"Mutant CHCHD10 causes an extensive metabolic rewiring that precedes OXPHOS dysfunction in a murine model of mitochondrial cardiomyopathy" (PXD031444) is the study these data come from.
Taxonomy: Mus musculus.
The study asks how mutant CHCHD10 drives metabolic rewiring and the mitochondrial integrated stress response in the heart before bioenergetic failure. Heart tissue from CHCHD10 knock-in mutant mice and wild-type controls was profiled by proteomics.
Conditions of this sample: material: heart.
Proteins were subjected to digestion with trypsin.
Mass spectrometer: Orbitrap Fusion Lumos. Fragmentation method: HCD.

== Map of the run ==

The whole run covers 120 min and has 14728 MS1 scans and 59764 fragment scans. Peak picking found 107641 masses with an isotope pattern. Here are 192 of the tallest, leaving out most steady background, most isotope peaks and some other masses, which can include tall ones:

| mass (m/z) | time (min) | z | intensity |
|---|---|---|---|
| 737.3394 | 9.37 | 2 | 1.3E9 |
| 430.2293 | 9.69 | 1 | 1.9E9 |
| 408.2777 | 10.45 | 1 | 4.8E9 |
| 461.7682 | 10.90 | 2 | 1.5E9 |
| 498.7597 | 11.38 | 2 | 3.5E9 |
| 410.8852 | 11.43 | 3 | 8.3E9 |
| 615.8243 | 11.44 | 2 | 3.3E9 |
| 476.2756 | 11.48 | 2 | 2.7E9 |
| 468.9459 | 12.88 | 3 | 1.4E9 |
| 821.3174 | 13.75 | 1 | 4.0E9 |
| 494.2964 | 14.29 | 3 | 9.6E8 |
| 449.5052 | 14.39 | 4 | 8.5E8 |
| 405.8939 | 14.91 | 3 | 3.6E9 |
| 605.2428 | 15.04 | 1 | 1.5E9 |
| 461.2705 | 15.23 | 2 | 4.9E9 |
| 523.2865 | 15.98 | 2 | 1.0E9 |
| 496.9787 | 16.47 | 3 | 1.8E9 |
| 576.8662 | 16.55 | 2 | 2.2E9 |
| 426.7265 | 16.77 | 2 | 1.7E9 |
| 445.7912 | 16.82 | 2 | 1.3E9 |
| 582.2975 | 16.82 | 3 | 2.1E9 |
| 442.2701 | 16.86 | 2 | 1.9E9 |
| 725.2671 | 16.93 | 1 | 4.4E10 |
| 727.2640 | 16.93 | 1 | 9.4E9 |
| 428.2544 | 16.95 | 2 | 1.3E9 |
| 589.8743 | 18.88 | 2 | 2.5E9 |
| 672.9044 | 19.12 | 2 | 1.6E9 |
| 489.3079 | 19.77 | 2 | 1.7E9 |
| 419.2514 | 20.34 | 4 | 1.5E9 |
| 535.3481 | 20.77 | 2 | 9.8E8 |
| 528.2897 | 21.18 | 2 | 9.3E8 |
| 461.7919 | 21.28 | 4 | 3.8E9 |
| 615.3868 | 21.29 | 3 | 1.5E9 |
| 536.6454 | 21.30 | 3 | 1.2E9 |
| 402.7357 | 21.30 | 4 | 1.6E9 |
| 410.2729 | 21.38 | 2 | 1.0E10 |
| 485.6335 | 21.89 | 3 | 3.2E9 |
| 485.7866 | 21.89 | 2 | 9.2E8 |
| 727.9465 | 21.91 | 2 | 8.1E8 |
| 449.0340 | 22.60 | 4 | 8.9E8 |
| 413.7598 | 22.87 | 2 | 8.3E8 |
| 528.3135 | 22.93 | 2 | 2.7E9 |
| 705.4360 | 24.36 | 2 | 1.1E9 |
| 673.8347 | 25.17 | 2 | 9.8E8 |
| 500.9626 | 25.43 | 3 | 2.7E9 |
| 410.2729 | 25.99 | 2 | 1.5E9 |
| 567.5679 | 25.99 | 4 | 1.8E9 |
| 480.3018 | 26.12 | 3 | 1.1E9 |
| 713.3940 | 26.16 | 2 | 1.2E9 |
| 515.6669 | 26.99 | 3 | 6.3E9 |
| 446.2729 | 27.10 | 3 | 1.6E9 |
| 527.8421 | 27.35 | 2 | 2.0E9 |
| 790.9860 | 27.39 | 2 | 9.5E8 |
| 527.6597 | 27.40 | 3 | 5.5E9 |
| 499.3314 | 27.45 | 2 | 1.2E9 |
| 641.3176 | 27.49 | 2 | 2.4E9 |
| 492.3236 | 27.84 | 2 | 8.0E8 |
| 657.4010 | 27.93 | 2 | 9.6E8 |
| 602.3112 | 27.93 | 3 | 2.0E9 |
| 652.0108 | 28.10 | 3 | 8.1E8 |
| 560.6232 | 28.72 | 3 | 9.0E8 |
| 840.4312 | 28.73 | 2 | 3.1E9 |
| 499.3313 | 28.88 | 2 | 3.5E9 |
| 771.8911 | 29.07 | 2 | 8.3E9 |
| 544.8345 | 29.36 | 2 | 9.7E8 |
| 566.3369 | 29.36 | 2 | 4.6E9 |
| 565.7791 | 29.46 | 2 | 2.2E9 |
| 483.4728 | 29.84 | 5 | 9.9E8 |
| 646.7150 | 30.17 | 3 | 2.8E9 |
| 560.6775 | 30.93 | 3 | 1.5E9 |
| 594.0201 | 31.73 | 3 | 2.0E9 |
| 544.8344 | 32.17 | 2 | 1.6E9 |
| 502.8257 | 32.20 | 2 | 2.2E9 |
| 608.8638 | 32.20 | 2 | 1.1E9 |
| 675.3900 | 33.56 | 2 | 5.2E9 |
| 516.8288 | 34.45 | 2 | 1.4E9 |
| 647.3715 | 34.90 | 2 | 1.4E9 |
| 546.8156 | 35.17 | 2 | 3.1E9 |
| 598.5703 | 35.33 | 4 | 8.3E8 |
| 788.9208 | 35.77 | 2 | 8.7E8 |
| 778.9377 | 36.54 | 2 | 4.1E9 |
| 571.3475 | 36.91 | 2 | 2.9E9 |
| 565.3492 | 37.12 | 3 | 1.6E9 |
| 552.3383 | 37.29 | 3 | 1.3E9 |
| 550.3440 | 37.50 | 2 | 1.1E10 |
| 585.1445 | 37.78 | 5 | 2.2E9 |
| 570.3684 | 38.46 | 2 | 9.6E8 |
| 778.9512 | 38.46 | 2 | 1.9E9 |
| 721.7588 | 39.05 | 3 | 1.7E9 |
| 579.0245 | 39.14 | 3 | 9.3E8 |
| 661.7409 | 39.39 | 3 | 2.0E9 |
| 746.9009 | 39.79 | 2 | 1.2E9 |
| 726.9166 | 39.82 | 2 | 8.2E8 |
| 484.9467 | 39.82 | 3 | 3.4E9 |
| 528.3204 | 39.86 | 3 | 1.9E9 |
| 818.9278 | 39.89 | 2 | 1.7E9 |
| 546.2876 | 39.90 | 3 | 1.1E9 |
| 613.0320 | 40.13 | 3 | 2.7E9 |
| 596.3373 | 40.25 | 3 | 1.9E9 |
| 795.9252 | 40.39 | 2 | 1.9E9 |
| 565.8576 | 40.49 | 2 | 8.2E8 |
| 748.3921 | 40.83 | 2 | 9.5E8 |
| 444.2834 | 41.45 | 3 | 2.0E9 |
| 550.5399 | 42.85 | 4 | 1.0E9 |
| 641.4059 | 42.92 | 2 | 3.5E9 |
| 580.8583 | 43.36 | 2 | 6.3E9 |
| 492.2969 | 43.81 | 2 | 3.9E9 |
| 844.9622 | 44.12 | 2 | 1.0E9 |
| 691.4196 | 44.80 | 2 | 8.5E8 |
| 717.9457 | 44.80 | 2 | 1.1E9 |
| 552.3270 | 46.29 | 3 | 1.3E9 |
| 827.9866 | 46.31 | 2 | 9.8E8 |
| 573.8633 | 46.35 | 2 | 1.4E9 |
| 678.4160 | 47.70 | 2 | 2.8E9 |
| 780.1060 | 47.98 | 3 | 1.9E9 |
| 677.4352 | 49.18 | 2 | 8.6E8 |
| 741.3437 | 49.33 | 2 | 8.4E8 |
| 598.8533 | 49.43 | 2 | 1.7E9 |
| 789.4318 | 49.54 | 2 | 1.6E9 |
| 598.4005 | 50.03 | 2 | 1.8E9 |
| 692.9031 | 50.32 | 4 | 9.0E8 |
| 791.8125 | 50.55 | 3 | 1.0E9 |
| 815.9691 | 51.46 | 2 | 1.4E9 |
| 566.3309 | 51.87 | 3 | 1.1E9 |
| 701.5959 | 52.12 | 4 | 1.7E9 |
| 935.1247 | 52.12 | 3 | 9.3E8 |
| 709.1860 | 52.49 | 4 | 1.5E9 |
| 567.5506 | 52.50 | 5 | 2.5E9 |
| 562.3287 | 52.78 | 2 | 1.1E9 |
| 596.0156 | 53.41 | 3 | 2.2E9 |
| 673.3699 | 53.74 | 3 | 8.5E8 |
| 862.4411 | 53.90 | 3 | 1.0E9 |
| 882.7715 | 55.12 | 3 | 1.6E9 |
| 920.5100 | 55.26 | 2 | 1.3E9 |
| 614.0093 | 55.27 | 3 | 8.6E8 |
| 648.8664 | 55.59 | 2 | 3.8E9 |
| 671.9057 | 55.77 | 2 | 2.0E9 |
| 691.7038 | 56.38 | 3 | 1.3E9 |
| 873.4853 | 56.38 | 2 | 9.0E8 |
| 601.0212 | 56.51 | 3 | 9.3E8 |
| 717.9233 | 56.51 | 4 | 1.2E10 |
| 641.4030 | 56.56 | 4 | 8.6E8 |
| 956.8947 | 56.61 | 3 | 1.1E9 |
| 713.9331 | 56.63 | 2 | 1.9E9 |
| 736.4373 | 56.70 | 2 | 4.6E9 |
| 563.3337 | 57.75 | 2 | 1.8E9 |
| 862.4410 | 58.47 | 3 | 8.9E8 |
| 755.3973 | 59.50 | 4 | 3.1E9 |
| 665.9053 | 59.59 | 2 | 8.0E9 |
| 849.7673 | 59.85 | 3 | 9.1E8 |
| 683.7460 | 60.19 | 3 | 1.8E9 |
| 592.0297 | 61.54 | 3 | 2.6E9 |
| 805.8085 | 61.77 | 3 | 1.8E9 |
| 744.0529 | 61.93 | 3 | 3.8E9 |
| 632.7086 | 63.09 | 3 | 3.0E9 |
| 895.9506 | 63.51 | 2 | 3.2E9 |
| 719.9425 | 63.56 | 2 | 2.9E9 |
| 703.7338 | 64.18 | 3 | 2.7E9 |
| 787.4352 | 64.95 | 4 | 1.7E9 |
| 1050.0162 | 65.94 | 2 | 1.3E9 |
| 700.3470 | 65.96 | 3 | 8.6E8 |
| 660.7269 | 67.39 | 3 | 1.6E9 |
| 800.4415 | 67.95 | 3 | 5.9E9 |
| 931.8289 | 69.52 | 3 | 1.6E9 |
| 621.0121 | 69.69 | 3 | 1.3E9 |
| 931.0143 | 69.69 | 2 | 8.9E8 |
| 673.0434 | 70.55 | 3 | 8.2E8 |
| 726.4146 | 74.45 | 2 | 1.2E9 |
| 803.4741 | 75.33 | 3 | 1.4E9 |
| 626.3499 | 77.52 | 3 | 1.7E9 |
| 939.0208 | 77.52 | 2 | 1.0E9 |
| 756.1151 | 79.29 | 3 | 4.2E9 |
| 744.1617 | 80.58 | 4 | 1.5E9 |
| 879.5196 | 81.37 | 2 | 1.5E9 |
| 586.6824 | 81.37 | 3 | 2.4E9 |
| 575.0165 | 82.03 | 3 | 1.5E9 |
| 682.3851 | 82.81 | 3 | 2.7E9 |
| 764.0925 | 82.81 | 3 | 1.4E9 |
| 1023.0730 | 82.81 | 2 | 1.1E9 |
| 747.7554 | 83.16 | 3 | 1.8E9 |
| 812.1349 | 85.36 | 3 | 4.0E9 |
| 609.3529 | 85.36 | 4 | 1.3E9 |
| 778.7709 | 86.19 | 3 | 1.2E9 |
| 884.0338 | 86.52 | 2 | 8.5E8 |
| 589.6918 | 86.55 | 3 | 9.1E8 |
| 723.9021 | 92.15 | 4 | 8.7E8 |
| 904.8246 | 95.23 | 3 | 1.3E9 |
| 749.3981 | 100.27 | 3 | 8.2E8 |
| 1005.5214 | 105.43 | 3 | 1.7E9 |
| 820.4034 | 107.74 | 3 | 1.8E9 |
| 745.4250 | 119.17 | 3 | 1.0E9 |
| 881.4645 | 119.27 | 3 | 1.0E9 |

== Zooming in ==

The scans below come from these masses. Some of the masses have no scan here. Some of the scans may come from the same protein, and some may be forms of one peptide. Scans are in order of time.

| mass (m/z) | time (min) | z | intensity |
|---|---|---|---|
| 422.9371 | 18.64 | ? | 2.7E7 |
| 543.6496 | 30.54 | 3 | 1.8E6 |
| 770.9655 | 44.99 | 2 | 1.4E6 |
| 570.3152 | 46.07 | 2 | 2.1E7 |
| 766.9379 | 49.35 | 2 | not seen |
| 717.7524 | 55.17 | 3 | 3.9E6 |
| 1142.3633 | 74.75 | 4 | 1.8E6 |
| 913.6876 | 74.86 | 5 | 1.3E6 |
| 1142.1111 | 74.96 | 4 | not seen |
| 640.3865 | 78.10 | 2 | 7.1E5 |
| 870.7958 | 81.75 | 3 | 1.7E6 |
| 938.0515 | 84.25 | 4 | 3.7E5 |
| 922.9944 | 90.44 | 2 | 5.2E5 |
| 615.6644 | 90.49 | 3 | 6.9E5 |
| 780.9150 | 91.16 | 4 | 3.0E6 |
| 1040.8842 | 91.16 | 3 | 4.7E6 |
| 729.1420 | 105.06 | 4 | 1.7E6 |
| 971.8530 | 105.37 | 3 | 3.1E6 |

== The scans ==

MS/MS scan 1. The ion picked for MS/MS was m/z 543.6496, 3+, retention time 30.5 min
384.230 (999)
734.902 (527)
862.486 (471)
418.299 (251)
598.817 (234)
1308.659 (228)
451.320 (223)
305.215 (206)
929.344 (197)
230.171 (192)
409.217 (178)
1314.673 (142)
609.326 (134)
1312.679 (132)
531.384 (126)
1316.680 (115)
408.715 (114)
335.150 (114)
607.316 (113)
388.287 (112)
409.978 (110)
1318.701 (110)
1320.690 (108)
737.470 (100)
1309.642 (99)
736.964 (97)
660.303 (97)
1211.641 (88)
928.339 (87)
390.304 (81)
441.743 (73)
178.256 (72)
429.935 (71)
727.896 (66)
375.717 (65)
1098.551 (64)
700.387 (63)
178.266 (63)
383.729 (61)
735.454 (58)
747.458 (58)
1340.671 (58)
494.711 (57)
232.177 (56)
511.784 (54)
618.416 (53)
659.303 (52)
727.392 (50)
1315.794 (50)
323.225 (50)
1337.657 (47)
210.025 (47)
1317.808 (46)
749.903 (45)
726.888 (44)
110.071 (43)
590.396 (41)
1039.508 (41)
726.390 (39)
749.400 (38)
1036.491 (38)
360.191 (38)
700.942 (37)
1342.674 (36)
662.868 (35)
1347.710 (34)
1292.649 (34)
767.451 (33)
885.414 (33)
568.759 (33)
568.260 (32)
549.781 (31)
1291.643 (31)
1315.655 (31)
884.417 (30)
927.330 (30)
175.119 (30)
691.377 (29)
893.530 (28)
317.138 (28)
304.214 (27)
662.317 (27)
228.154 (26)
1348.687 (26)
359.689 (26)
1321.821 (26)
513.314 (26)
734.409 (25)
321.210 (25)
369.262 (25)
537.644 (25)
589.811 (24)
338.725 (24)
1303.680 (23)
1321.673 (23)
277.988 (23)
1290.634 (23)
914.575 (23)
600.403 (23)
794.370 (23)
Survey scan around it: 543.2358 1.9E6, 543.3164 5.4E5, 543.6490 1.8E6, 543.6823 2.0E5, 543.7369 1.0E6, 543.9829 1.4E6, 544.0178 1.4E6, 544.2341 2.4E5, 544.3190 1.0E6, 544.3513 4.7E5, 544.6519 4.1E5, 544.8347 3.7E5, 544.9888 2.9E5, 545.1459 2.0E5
Putative IDs:
1. [TMTpro]-IISEDC[Carbamidomethyl]RK[TMTpro] (prob. 99%)
Protein: 7-methylguanosine phosphate-specific 5'-nucleotidase (Nt5c3b, Q3UFY7)
Labelled peaks:
304.214	y2 2+
305.215	tag ion
375.717	y3-NH3 2+
384.230	y3 2+
390.304	a1
418.299	b1
441.743	y4 2+
451.320	y1
531.384	b2
537.644	p-H2O 3+
549.781	y6 2+
589.811	b7 2+
590.396	y2-NH3
600.403	b3-H2O
618.416	b3
747.458	b4
767.451	y3
862.486	b5
1098.551	y6
1211.641	y7

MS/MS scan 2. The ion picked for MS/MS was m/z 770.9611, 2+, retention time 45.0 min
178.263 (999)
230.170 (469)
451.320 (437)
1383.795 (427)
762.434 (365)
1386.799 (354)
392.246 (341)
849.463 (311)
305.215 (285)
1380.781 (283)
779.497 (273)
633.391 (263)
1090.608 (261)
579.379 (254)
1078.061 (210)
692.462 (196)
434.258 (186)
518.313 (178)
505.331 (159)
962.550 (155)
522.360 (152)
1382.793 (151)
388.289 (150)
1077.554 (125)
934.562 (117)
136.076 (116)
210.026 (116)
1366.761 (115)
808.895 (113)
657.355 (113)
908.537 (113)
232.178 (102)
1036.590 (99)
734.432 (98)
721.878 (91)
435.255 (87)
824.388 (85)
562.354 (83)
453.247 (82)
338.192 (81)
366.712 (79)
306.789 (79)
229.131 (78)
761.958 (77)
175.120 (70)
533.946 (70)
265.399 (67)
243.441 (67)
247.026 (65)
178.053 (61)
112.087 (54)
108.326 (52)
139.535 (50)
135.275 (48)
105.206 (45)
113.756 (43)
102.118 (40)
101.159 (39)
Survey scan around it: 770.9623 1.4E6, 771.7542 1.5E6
Putative IDs:
1. [TMTpro]-SLQESLQK[TMTpro] (prob. 99%)
Protein: Rho-associated protein kinase 1 (Rock1, P70335)
Labelled peaks:
305.215	tag ion
392.246	b1
451.320	y1
505.331	b2
562.354	y2-NH3
579.379	y2
633.391	b3
692.462	y3
734.432	a4
761.958	p-H2O 2+
762.434	b4
779.497	y4
849.463	b5
908.537	y5
962.550	b6
1036.590	y6
1090.608	b7

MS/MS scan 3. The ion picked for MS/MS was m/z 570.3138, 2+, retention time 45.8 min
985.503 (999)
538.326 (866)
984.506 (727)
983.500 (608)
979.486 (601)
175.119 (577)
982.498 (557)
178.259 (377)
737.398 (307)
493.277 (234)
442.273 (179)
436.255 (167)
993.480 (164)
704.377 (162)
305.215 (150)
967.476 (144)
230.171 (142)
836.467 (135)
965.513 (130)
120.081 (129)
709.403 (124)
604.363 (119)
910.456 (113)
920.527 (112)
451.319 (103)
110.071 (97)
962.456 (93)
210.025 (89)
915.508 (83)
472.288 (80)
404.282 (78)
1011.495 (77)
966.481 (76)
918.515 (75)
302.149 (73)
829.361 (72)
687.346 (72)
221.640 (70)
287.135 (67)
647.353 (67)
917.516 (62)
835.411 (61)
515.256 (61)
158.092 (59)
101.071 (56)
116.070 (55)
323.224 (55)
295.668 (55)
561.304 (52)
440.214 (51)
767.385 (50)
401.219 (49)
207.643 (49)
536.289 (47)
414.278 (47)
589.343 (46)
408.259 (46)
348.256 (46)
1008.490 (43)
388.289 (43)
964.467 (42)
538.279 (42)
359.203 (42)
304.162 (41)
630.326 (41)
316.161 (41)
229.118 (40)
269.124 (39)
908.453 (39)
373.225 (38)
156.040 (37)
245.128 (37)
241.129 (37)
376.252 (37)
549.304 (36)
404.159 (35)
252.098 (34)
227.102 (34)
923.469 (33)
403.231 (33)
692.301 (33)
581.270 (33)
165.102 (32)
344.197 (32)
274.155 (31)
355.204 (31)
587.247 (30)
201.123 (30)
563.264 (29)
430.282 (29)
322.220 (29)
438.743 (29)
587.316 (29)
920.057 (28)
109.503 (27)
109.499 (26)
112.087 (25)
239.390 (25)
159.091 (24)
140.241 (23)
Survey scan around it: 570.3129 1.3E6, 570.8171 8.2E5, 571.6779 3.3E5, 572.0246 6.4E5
Putative IDs:
1. [TMTpro]-MGPFVER (prob. 90%)
Protein: EH domain-containing protein 2 (Ehd2, Q8BH64)
Labelled peaks:
112.087	imm R-NH3
120.081	imm F
158.092	y1-NH3
175.119	y1
287.135	y2-NH3
302.149	int(GPF)
304.162	y2
305.215	tag ion
344.197	int(PFV)
401.219	int(GPFV)
403.231	y3
408.259	a1
436.255	b1
493.277	b2
561.304	p-H2O 2+
630.326	y5-NH3
647.353	y5
687.346	y6-NH3
704.377	y6
709.403	a4
737.398	b4
836.467	b5
965.513	b6

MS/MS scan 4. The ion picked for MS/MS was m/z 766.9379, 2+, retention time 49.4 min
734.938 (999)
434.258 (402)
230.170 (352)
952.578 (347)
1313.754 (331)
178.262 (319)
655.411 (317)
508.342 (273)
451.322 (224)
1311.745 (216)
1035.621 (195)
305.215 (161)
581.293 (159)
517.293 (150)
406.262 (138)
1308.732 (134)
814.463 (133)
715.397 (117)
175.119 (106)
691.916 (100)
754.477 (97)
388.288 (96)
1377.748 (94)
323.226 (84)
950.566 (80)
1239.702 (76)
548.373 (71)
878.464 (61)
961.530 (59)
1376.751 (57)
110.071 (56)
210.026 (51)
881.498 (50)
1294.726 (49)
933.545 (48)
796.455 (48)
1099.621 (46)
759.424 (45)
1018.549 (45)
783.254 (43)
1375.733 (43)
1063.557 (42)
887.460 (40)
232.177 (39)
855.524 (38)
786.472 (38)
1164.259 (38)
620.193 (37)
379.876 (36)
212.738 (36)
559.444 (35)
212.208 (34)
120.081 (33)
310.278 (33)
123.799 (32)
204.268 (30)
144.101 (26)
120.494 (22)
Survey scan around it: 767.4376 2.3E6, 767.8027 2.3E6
Putative IDs:
1. [TMTpro]-EM[Oxidation]PTVFGK[TMTpro] (prob. 99%)
Protein: EH domain-containing protein 2 (Ehd2, Q8BH64)
Labelled peaks:
120.081	imm F
305.215	tag ion
406.262	a1
434.258	b1
451.322	y1
508.342	y2
517.293	b2-CH4SO
581.293	b2
655.411	y3
715.397	b4-CH4SO
734.938	p-CH4SO 2+
754.477	y4
814.463	b5-CH4SO
855.524	y5
878.464	b5
952.578	y6
961.530	b6-CH4SO
1018.549	b7-CH4SO
1035.621	y7-CH4SO
1099.621	y7

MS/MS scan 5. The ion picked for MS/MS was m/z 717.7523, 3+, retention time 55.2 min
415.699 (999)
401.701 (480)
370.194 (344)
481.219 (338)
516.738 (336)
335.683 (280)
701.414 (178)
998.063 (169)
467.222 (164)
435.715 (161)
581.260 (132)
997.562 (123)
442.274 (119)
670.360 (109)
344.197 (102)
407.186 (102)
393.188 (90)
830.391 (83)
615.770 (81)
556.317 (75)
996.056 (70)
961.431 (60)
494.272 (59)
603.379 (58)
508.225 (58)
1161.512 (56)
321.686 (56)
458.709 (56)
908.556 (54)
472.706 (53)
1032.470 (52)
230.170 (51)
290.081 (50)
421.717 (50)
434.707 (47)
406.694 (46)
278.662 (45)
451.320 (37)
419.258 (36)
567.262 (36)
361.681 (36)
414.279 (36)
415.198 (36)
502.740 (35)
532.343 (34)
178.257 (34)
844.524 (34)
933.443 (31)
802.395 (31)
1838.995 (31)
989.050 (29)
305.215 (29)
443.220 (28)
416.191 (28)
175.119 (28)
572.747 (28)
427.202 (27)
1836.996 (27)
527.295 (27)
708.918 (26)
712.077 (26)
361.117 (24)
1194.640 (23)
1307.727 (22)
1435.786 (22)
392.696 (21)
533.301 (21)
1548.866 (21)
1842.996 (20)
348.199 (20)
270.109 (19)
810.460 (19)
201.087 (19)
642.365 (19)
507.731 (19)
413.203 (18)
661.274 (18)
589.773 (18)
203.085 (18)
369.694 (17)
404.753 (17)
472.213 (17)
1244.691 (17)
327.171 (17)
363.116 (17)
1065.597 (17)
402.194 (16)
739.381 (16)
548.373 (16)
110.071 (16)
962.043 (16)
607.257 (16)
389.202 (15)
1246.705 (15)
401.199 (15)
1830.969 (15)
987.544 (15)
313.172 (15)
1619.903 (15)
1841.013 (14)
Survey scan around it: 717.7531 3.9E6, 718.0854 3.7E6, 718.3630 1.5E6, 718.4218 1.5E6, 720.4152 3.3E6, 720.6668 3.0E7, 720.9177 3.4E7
Putative IDs:
1. [TMTpro]-NLALQLEQESNK[TMTpro]R (prob. 90%)
Protein: Rho-associated protein kinase 1 (Rock1, P70335)
Labelled peaks:
175.119	y1
305.215	tag ion
404.753	y4 2+
419.258	b1
532.343	b2
533.301	y6 2+
603.379	b3
712.077	p-NH3 3+
810.460	y11 2+
844.524	b5
1065.597	y6
1194.640	y7
1307.727	y8
1435.786	y9
1548.866	y10
1619.903	y11

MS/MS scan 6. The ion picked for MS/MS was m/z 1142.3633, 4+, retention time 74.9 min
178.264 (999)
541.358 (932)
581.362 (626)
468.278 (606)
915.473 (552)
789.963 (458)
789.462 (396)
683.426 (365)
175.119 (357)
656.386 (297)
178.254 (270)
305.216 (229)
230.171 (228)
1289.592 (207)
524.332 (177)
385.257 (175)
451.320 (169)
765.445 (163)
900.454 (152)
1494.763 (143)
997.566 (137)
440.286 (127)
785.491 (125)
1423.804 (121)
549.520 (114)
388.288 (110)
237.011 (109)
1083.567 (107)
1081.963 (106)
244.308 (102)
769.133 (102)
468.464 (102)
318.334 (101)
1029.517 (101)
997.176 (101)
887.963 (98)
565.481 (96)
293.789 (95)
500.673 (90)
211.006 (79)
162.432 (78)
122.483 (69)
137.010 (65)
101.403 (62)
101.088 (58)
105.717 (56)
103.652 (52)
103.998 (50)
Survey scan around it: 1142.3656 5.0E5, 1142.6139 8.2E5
Putative IDs:
1. [TMTpro]-YLPSPAK[TMTpro]PDPNLYNTLDLN[Deamidated]GGK[TMTpro]GGPGDEDDPLRR as its M+1 isotope (prob. 85%)
Protein: Band 3 anion transport protein (Slc4a1, P04919)
Labelled peaks:
175.119	y1
305.216	tag ion
440.286	a1
468.278	b1
524.332	y4-NH3
541.358	y4
581.362	b2
656.386	y5
683.426	b7 2+
765.445	b4
789.462	b9 2+
789.963	b9 2+ iso1
900.454	y7
915.473	y15 2+
1494.763	y25 2+

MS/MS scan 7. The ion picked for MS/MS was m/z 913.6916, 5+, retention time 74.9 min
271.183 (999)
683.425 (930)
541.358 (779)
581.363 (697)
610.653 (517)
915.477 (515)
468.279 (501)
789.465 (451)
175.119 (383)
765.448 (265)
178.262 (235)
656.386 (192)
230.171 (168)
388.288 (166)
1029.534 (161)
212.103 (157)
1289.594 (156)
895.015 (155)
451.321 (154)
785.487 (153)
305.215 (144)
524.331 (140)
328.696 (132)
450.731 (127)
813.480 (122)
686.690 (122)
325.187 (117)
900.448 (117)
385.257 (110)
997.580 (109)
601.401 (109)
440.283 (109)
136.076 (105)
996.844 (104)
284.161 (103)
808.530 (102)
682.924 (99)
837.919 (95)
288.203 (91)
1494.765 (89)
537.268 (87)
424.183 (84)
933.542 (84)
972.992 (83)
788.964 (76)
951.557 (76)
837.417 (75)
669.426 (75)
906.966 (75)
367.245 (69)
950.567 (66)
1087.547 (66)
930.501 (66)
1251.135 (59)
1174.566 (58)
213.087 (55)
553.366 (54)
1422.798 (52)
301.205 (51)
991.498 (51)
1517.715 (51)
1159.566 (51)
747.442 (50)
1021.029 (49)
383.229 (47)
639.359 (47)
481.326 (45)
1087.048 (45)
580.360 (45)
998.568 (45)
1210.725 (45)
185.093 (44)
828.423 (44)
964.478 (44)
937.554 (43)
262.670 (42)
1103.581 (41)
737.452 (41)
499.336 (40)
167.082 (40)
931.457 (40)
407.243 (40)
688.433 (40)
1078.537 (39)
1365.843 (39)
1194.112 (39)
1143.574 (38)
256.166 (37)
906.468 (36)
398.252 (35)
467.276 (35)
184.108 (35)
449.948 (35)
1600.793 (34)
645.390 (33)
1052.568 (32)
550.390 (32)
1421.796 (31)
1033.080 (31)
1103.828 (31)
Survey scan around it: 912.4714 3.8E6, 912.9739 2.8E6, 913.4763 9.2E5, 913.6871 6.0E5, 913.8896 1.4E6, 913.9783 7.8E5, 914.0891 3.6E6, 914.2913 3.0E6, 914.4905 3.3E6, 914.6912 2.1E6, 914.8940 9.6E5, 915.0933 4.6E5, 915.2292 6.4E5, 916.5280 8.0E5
Putative IDs:
1. [TMTpro]-YLPSPAK[TMTpro]PDPNLYNTLDLNGGK[TMTpro]GGPGDEDDPLRR (prob. 90%)
Protein: Band 3 anion transport protein (Slc4a1, P04919)
Labelled peaks:
136.076	imm Y
167.082	int(PS-H2O)
175.119	y1
184.108	int(PN-CO)
185.093	int(PS)
212.103	int(PN)
213.087	int(PD)
262.670	y4-NH3 2+
271.183	y4 2+
305.215	tag ion
325.187	int(PNL)
328.696	y5 2+
367.245	int(PLR)
424.183	int(PDPN)
440.283	a1
450.731	y7 2+
468.279	b1
524.331	y4-NH3
537.268	int(PDPNL)
541.358	y4
553.366	a2
581.363	b2
601.401	int(PAK[TMTpro])
610.653	y15 3+
639.359	y5-NH3
645.390	int(K[TMTpro]PD)
656.386	y5
683.425	b7 2+
688.433	int(SPAK[TMTpro])
737.452	a4
747.442	b4-H2O
765.448	b4
785.487	int(PSPAK[TMTpro])
789.465	b9 2+
813.480	int(PAK[TMTpro]PD)
895.015	b11 2+
900.448	y7
906.468	y15-H2O 2+
906.966	y15-NH3 2+
915.477	y15 2+
933.542	b6
951.557	b12 2+
1033.080	b13 2+
1365.843	b7

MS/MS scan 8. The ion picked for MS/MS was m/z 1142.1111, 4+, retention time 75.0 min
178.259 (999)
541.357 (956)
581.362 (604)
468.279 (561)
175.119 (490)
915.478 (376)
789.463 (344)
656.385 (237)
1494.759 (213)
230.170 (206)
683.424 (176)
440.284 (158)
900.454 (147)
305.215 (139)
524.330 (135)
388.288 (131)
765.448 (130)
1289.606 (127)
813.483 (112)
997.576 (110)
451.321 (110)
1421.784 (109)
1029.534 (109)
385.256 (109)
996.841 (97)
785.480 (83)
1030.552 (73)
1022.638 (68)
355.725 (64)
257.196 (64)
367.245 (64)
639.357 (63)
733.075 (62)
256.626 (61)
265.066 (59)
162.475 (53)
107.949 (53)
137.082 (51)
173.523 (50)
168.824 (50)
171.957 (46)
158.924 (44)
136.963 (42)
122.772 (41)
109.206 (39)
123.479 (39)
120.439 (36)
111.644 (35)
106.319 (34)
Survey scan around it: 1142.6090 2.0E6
Relative to scan 7, this peptide measures about 0.99 Da heavier. Recurring here: scan 7's b4, b7 2+, b9 2+, y1, y4, y5, y7 and y15 2+.
Putative IDs:
1. [TMTpro]-YLPSPAK[TMTpro]PDPNLYNTLDLN[Deamidated]GGK[TMTpro]GGPGDEDDPLRR (prob. 90%)
Protein: Band 3 anion transport protein (Slc4a1, P04919)
Labelled peaks:
175.119	y1
305.215	tag ion
367.245	int(PLR)
440.284	a1
468.279	b1
524.330	y4-NH3
541.357	y4
581.362	b2
639.357	y5-NH3
656.385	y5
683.424	b7 2+
765.448	b4
789.463	b9 2+
813.483	int(PAK[TMTpro]PD)
900.454	y7
915.478	y15 2+
996.841	y25 3+
1029.534	y17 2+
1494.759	y25 2+

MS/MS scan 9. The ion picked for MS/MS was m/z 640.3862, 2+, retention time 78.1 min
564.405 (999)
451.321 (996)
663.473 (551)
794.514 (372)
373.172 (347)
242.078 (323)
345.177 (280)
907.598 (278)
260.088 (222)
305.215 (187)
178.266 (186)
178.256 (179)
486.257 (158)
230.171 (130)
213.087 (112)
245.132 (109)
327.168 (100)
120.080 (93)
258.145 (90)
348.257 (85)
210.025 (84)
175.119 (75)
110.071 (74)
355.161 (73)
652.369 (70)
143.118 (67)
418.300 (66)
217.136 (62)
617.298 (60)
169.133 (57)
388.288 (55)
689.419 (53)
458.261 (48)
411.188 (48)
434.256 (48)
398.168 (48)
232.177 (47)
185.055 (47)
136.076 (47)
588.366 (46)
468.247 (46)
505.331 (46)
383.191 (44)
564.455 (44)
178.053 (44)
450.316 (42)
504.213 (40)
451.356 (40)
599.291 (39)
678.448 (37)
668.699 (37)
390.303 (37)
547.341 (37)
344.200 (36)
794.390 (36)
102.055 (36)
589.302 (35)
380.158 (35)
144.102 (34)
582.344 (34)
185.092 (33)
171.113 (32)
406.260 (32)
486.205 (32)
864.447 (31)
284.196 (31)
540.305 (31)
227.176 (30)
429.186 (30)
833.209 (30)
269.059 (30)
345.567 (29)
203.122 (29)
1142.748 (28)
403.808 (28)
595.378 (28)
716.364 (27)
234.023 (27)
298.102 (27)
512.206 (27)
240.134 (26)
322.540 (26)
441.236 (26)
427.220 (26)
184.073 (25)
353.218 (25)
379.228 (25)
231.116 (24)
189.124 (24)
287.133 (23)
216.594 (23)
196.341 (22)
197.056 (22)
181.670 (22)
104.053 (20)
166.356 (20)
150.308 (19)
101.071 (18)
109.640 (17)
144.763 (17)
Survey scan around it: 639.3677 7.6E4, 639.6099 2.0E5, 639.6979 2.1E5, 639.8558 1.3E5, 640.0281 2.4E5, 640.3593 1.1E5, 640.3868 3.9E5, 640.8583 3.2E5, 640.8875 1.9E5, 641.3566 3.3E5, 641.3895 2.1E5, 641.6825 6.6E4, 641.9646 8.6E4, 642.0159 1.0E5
Putative IDs:
1. DSGILMVLK[TMTpro] (prob. 99%)
Protein: COX assembly mitochondrial protein homolog (Cmc1, Q9CPZ8)
Labelled peaks:
104.053	imm M
143.118	int(GI-CO)
171.113	int(GI)
185.055	b2-H2O
203.122	int(MV-CO)
217.136	int(LM-CO)
227.176	int(IL)
231.116	int(MV)
240.134	int(SGI-H2O)
242.078	b3-H2O
245.132	int(LM)
258.145	int(SGI)
260.088	b3
284.196	int(GIL)
305.215	tag ion
344.200	int(LMV)
345.177	a4
355.161	b4-H2O
373.172	b4
451.321	y1
458.261	a5
468.247	b5-H2O
486.257	b5
564.405	y2
589.302	a6
599.291	b6-H2O
617.298	b6
663.473	y3
716.364	b7
794.514	y4
907.598	y5

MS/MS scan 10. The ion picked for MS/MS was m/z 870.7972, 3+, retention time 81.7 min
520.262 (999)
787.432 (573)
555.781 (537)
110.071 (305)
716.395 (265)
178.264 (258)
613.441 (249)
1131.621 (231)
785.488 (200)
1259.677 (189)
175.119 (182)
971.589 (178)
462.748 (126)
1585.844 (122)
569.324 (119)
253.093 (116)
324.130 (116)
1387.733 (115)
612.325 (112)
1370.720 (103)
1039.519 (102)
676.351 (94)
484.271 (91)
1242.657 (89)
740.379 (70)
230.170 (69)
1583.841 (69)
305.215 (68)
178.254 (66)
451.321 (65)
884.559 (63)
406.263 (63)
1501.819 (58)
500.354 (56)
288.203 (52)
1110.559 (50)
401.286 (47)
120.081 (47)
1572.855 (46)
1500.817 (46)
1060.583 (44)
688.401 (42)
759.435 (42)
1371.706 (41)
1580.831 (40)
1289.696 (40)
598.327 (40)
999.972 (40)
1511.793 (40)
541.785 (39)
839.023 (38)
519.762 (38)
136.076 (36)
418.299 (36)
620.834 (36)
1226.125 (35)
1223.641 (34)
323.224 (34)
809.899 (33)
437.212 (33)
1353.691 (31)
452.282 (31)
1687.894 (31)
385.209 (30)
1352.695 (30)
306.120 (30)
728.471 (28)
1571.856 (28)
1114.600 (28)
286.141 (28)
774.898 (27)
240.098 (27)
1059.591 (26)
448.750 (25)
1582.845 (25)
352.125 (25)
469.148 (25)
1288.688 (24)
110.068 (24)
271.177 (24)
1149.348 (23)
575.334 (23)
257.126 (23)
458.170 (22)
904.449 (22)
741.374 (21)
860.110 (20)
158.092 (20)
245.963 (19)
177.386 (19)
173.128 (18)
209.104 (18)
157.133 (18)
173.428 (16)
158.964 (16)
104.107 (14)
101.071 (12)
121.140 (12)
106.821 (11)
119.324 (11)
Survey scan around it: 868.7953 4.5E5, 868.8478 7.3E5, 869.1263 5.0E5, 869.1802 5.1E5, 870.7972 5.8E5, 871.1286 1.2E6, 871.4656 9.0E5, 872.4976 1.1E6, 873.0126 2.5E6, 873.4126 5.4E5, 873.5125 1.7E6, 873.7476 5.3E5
Putative IDs:
1. [TMTpro]-TYFAHDALQQC[Carbamidomethyl]SVGDIVLLR (prob. 99%)
Protein: Small ribosomal subunit protein uS17m (Mrps17, Q9CQE3)
Labelled peaks:
101.071	imm Q
110.071	imm H
120.081	imm F
136.076	imm Y
158.092	y1-NH3
175.119	y1
209.104	int(AH)
253.093	int(HD)
257.126	int(QQ)
271.177	y2-NH3
286.141	int(GDI)
288.203	y2
305.215	tag ion
324.130	int(AHD)
385.209	int(VGDI)
401.286	y3
406.263	b1
437.212	int(HDAL)
462.748	b5 2+
500.354	y4
520.262	b6 2+
555.781	b7 2+
569.324	b2
612.325	b8 2+
613.441	y5
676.351	b9 2+
688.401	a3
716.395	b3
728.471	y6
740.379	b10 2+
759.435	a4
785.488	y7
787.432	b4
884.559	y8
904.449	b13-H2O 2+
971.589	y9
1039.519	b6
1110.559	b7
1114.600	y10-NH3
1131.621	y10
1223.641	b8
1242.657	y11-NH3
1259.677	y11
1370.720	y12-NH3
1387.733	y12
1500.817	y13
1501.819	y13 iso1
1571.856	y14
1572.855	y14 iso1

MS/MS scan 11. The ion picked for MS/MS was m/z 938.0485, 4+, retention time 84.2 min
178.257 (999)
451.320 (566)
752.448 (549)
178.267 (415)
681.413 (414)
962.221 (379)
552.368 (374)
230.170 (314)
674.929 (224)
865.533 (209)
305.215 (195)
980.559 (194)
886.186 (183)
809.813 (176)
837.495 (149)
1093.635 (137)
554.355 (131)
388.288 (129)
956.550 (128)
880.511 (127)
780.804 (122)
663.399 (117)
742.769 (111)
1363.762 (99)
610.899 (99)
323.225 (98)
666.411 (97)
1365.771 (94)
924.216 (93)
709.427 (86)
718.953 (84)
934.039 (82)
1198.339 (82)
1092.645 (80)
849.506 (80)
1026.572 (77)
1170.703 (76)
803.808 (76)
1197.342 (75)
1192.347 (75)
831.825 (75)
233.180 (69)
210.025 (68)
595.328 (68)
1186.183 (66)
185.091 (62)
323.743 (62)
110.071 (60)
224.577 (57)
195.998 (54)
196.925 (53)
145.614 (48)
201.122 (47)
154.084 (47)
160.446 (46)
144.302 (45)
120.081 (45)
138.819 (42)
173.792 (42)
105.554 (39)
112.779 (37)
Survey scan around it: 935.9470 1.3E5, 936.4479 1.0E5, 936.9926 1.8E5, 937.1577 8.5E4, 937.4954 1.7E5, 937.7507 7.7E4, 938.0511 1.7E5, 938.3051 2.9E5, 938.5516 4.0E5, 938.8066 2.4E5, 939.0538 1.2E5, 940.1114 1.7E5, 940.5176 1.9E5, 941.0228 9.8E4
Putative IDs:
1. [TMTpro]-K[TMTpro]IQELQSEK[TMTpro]ETLSTQLDLAETK[TMTpro] (prob. 99%)
Protein: Rho-associated protein kinase 1 (Rock1, P70335)
Labelled peaks:
201.122	int(LS)
305.215	tag ion
451.320	y1
552.368	y2
554.355	b4 2+
610.899	b5 2+
663.399	y3-H2O
666.411	b9 3+
674.929	b6 2+
681.413	y3
709.427	b10 3+
752.448	y4
780.804	b12 3+
809.813	b13 3+
865.533	y5
886.186	b15 3+
962.221	b17 3+
980.559	y6
1093.635	y7
1170.703	b12 2+

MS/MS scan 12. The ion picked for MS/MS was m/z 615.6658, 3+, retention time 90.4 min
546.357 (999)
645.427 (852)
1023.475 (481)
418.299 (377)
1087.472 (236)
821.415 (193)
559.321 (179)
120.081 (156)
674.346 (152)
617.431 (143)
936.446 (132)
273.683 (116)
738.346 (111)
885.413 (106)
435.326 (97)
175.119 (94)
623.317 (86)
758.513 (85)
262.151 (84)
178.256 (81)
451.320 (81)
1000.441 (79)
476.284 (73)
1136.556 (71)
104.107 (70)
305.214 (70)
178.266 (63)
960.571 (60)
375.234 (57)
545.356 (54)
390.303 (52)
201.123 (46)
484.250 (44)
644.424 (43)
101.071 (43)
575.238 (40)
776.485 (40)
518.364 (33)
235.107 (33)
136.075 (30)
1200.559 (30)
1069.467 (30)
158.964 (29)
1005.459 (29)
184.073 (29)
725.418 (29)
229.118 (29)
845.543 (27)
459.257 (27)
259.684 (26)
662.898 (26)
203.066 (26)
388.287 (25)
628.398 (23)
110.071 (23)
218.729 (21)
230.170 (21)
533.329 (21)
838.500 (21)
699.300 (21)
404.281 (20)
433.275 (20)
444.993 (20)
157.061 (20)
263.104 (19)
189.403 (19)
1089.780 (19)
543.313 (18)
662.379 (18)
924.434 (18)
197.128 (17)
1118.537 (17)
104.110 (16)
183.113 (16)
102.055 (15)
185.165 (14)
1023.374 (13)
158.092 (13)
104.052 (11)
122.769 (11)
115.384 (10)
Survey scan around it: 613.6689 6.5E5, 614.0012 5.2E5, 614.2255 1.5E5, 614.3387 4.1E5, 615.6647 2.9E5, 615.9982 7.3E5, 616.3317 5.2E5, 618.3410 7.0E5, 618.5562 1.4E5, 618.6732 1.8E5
Putative IDs:
1. [TMTpro]-LQVISDFDM[Oxidation]TLSR (prob. 99%)
Protein: 7-methylguanosine phosphate-specific 5'-nucleotidase (Nt5c3b, Q3UFY7)
Labelled peaks:
101.071	imm Q
104.052	imm M
120.081	imm F
158.092	y1-NH3
175.119	y1
183.113	int(IS-H2O)
201.123	int(IS)
203.066	int(SD)
235.107	int(DF-CO)
262.151	y2
263.104	int(DF)
305.214	tag ion
375.234	y3
390.303	a1
418.299	b1
459.257	y4-NH3
476.284	y4
518.364	a2
546.357	b2
559.321	y5-CH4SO
617.431	a3
623.317	y5
628.398	b3-NH3
645.427	b3
674.346	y6-CH4SO
738.346	y6
758.513	b4
821.415	y7-CH4SO
845.543	b5
885.413	y7
936.446	y8-CH4SO
960.571	b6
1000.441	y8
1023.475	y9-CH4SO
1069.467	y9-H2O
1087.472	y9
1136.556	y10-CH4SO
1200.559	y10

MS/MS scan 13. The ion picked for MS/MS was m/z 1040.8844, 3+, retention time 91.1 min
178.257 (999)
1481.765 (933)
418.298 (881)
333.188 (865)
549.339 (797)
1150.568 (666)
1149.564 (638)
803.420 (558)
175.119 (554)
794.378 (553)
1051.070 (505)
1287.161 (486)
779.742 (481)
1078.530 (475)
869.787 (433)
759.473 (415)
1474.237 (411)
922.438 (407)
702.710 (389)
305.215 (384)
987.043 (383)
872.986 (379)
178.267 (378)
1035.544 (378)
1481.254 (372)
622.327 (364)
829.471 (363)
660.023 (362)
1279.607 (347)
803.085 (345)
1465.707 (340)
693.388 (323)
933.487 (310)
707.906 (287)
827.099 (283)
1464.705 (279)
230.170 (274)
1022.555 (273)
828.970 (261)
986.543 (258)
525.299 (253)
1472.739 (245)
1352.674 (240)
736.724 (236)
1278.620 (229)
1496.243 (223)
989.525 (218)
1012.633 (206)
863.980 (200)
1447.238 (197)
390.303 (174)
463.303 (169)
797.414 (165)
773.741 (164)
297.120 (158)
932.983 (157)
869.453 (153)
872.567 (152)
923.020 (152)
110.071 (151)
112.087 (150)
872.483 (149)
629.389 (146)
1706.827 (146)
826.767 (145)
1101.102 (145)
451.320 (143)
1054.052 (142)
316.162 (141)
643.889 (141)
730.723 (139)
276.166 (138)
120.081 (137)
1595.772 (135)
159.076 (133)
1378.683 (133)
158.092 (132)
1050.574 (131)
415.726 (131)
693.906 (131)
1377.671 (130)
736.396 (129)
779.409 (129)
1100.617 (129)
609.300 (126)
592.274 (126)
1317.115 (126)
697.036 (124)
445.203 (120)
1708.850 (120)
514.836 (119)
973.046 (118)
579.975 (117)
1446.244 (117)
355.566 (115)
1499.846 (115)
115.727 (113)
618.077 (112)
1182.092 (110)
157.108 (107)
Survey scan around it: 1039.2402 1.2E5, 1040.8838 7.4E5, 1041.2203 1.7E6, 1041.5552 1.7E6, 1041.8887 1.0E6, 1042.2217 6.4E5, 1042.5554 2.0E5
Putative IDs:
1. [TMTpro]-LMPLLRQEELESVEAGVQGGAFEGTR (prob. 99%)
Protein: EH domain-containing protein 2 (Ehd2, Q8BH64)
Labelled peaks:
112.087	imm R-NH3
120.081	imm F
157.108	y1-H2O
158.092	y1-NH3
175.119	y1
276.166	y2
305.215	tag ion
316.162	y3-NH3
333.188	y3
390.303	a1
418.298	b1
445.203	y4-NH3
514.836	b6 2+
549.339	b2
592.274	y5-NH3
609.300	y5
707.906	b9 2+
759.473	b4
794.378	y8
828.970	b11 2+
829.471	b11 2+ iso1
863.980	b12-NH3 2+
872.483	b12 2+
872.567	b5
922.438	y9
986.543	b14 2+
987.043	b14 2+ iso1
1050.574	b16 2+
1078.530	y11
1149.564	y12
1150.568	y12 iso1
1278.620	y13
1377.671	y14
1378.683	y14 iso1
1464.705	y15
1465.707	y15 iso1
1706.827	y17

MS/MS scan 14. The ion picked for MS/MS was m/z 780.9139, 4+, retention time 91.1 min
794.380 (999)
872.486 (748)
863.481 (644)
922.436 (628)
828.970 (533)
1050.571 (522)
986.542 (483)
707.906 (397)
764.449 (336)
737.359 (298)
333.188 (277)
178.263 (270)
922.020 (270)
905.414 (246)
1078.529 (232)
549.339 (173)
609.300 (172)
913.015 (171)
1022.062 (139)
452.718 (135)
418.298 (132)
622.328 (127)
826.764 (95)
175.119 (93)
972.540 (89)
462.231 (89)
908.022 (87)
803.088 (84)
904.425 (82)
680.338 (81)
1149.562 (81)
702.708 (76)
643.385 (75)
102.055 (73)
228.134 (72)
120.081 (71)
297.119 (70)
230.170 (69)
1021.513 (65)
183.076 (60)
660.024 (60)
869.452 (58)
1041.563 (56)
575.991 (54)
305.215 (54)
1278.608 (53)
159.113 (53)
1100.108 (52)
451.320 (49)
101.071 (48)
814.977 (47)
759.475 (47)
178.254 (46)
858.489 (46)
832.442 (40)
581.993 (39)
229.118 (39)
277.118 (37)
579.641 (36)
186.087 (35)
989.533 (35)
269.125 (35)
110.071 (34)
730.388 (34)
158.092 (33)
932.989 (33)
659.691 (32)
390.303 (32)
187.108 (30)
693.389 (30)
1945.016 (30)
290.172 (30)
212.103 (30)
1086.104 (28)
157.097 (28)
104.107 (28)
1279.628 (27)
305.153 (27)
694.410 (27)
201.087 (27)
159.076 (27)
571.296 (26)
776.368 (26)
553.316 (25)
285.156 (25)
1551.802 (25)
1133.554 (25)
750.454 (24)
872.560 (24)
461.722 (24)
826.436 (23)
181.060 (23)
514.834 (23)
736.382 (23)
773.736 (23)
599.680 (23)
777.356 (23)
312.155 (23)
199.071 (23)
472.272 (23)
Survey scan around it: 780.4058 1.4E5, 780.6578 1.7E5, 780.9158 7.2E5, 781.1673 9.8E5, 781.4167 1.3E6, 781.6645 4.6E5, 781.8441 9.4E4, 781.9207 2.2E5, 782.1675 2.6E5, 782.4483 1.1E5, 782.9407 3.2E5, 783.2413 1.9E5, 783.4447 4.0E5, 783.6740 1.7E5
The same neutral mass as scan 13, at another charge and at about the same time. Recurring here: scan 13's y1, y3, y5, y8, y9, y11, y12 and y13.
Putative IDs:
1. [TMTpro]-LMPLLRQEELESVEAGVQGGAFEGTR (prob. 99%)
Protein: EH domain-containing protein 2 (Ehd2, Q8BH64)
Labelled peaks:
101.071	imm Q
102.055	imm E
120.081	imm F
157.097	int(GV)
158.092	y1-NH3
159.076	int(GT)
159.113	int(SV-CO)
175.119	y1
183.076	int(EA-H2O)
186.087	int(QG)
187.108	int(SV)
201.087	int(EA)
228.134	int(VQ)
229.118	int(VE)
277.118	int(FE)
285.156	int(GVQ)
305.153	y5 2+
305.215	tag ion
333.188	y3
390.303	a1
418.298	b1
452.718	y9-H2O 2+
461.722	y9 2+
462.231	y4
514.834	b6 2+
549.339	b2
609.300	y5
643.385	b8 2+
680.338	y6
707.906	b9 2+
737.359	y7
759.475	b4
764.449	b10 2+
776.368	y8-H2O
777.356	y8-NH3
794.380	y8
828.970	b11 2+
863.481	b12-H2O 2+
872.486	b12 2+
872.560	b5
904.425	y9-H2O
905.414	y9-NH3
913.015	b13-H2O 2+
922.020	b13 2+
922.436	y9
986.542	b14 2+
1021.513	y10
1022.062	b15 2+
1041.563	b16-H2O 2+
1050.571	b16 2+
1078.529	y11
1100.108	b17 2+
1149.562	y12
1278.608	y13

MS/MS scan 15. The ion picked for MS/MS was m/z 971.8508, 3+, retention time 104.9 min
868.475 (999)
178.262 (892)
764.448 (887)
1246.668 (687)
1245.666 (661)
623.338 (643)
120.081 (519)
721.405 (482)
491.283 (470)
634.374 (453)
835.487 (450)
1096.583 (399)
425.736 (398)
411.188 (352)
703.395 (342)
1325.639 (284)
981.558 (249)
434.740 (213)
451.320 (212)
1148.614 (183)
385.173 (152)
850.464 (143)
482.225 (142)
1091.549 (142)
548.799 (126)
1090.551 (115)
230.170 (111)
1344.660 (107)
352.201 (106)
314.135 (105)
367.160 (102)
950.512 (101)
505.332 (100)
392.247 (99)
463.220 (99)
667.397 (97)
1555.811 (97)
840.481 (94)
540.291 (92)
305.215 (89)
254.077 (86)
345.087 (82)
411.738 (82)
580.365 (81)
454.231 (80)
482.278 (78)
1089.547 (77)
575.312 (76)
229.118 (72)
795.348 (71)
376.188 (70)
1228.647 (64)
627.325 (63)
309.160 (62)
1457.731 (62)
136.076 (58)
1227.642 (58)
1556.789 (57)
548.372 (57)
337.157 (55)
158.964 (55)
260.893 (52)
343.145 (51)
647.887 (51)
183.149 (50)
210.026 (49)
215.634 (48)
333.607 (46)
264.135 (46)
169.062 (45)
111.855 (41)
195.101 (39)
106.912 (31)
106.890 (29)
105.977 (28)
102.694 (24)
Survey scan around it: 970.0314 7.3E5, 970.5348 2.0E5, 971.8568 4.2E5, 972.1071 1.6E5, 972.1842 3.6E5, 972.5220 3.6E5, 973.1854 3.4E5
Putative IDs:
1. [TMTpro]-SLESFLDC[Carbamidomethyl]SLVLPPTDAPSEK[TMTpro] (prob. 99%)
Protein: Band 3 anion transport protein (Slc4a1, P04919)
Labelled peaks:
120.081	imm F
229.118	int(LD)
305.215	tag ion
314.135	int(PTD)
376.188	int(FLD)
385.173	int(PTDA)
392.247	b1
411.188	int(PPTD)
451.320	y1
463.220	int(SFLD)
482.225	int(PPTDA)
505.332	b2
580.365	y2
623.338	y9 2+
634.374	b3
667.397	y3
703.395	b4-H2O
721.405	b4
764.448	y4
835.487	y5
840.481	a5
850.464	b5-H2O
868.475	b5
950.512	y6
981.558	b6
1096.583	b7
1148.614	y8
1228.647	y9-NH3
1245.666	y9
1246.668	y9 iso1
1325.639	b9-H2O
1555.811	b11

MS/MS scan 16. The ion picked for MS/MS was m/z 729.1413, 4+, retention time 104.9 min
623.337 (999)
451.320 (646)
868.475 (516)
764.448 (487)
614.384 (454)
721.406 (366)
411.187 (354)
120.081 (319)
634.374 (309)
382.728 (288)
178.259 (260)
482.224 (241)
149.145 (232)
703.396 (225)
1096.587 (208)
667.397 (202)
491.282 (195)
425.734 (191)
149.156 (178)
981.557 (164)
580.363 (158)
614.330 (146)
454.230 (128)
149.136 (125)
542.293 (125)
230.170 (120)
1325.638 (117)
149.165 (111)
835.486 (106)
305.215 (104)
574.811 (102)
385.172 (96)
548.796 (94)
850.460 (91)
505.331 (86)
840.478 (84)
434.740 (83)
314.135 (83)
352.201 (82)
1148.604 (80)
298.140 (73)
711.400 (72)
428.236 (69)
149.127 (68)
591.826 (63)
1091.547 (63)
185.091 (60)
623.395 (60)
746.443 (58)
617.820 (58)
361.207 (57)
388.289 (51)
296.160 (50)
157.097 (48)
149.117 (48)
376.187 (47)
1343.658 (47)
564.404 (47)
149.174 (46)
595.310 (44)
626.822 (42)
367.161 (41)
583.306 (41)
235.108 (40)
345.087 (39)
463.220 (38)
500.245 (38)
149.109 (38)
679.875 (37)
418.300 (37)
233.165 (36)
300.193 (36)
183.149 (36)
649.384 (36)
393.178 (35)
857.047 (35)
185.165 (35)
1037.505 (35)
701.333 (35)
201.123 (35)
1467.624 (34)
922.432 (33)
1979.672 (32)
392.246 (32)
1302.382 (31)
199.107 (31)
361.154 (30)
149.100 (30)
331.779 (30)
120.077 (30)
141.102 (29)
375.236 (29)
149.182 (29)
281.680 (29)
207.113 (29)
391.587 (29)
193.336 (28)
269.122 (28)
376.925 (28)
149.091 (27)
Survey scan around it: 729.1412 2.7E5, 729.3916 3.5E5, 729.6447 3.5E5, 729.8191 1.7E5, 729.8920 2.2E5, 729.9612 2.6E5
Same neutral mass as scan 15, in a different charge state and at about the same time. Shared peaks include that scan's b7, y1, y2, y3, y4, y5, y8 and y9 2+.
Putative IDs:
1. [TMTpro]-SLESFLDC[Carbamidomethyl]SLVLPPTDAPSEK[TMTpro] (prob. 99%)
Protein: Band 3 anion transport protein (Slc4a1, P04919)
Labelled peaks:
120.081	imm F
157.097	int(PS-CO)
185.091	int(PS)
199.107	int(PT)
201.123	int(SL)
207.113	int(SF-CO)
235.108	int(SF)
281.680	y2-H2O 2+
296.160	int(PPT)
300.193	int(SLV)
305.215	tag ion
314.135	int(PTD)
361.154	int(C[Carbamidomethyl]SL)
376.187	int(FLD)
382.728	y4 2+
385.172	int(PTDA)
392.246	b1
411.187	int(PPTD)
451.320	y1
463.220	int(SFLD)
482.224	int(PPTDA)
505.331	b2
574.811	y8 2+
580.363	y2
614.330	y9-H2O 2+
623.337	y9 2+
634.374	b3
649.384	y3-H2O
667.397	y3
679.875	y10 2+
703.396	b4-H2O
721.406	b4
746.443	y4-H2O
764.448	y4
835.486	y5
840.478	a5
850.460	b5-H2O
868.475	b5
981.557	b6
1096.587	b7
1148.604	y8
1325.638	b9-H2O
1343.658	b9

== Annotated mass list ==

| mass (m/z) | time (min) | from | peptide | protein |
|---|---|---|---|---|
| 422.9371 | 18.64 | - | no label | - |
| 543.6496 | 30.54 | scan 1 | [TMTpro]-IISEDC[Carbamidomethyl]RK[TMTpro] | Nt5c3b |
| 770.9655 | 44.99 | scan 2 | [TMTpro]-SLQESLQK[TMTpro] | Rock1 |
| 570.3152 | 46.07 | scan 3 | [TMTpro]-MGPFVER | Ehd2 |
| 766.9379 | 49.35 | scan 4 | [TMTpro]-EM[Oxidation]PTVFGK[TMTpro] | Ehd2 |
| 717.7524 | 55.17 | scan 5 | [TMTpro]-NLALQLEQESNK[TMTpro]R | Rock1 |
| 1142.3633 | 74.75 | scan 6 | [TMTpro]-YLPSPAK[TMTpro]PDPNLYNTLDLN[Deamidated]GGK[TMTpro]GGPGDEDDPLRR as its M+1 isotope | Slc4a1 |
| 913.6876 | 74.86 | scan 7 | [TMTpro]-YLPSPAK[TMTpro]PDPNLYNTLDLNGGK[TMTpro]GGPGDEDDPLRR | Slc4a1 |
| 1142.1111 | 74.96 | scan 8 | [TMTpro]-YLPSPAK[TMTpro]PDPNLYNTLDLN[Deamidated]GGK[TMTpro]GGPGDEDDPLRR | Slc4a1 |
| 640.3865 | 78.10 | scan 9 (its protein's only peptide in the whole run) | DSGILMVLK[TMTpro] | Cmc1 (rests on one peptide) |
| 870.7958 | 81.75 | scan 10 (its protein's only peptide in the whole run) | [TMTpro]-TYFAHDALQQC[Carbamidomethyl]SVGDIVLLR | Mrps17 (rests on one peptide) |
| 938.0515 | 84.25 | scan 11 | [TMTpro]-K[TMTpro]IQELQSEK[TMTpro]ETLSTQLDLAETK[TMTpro] | Rock1 |
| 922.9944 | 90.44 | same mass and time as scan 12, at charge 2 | [TMTpro]-LQVISDFDM[Oxidation]TLSR | Nt5c3b |
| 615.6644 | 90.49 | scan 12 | [TMTpro]-LQVISDFDM[Oxidation]TLSR | Nt5c3b |
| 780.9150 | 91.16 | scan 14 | [TMTpro]-LMPLLRQEELESVEAGVQGGAFEGTR | Ehd2 |
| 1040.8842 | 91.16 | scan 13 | [TMTpro]-LMPLLRQEELESVEAGVQGGAFEGTR | Ehd2 |
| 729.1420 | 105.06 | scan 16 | [TMTpro]-SLESFLDC[Carbamidomethyl]SLVLPPTDAPSEK[TMTpro] | Slc4a1 |
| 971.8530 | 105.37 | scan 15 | [TMTpro]-SLESFLDC[Carbamidomethyl]SLVLPPTDAPSEK[TMTpro] | Slc4a1 |

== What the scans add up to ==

- Scans 1 and 12: 2 peptides of 7-methylguanosine phosphate-specific 5'-nucleotidase (Nt5c3b, Q3UFY7). These scans cover residues 36-48 and 68-75 of its 300 residues.
- Scans 2, 5 and 11: 3 peptides of Rho-associated protein kinase 1 (Rock1, P70335). These scans cover residues 423-430, 771-783 and 877-898 of its 1354 residues.
- Scans 3, 4, 13 and 14: 3 peptides of EH domain-containing protein 2 (Ehd2, Q8BH64). These scans cover residues 317-324 and 393-425 of its 543 residues.
- Scans 6, 7, 8, 15 and 16: 2 peptides of Band 3 anion transport protein (Slc4a1, P04919). These scans cover residues 323-343 and 360-393 of its 929 residues.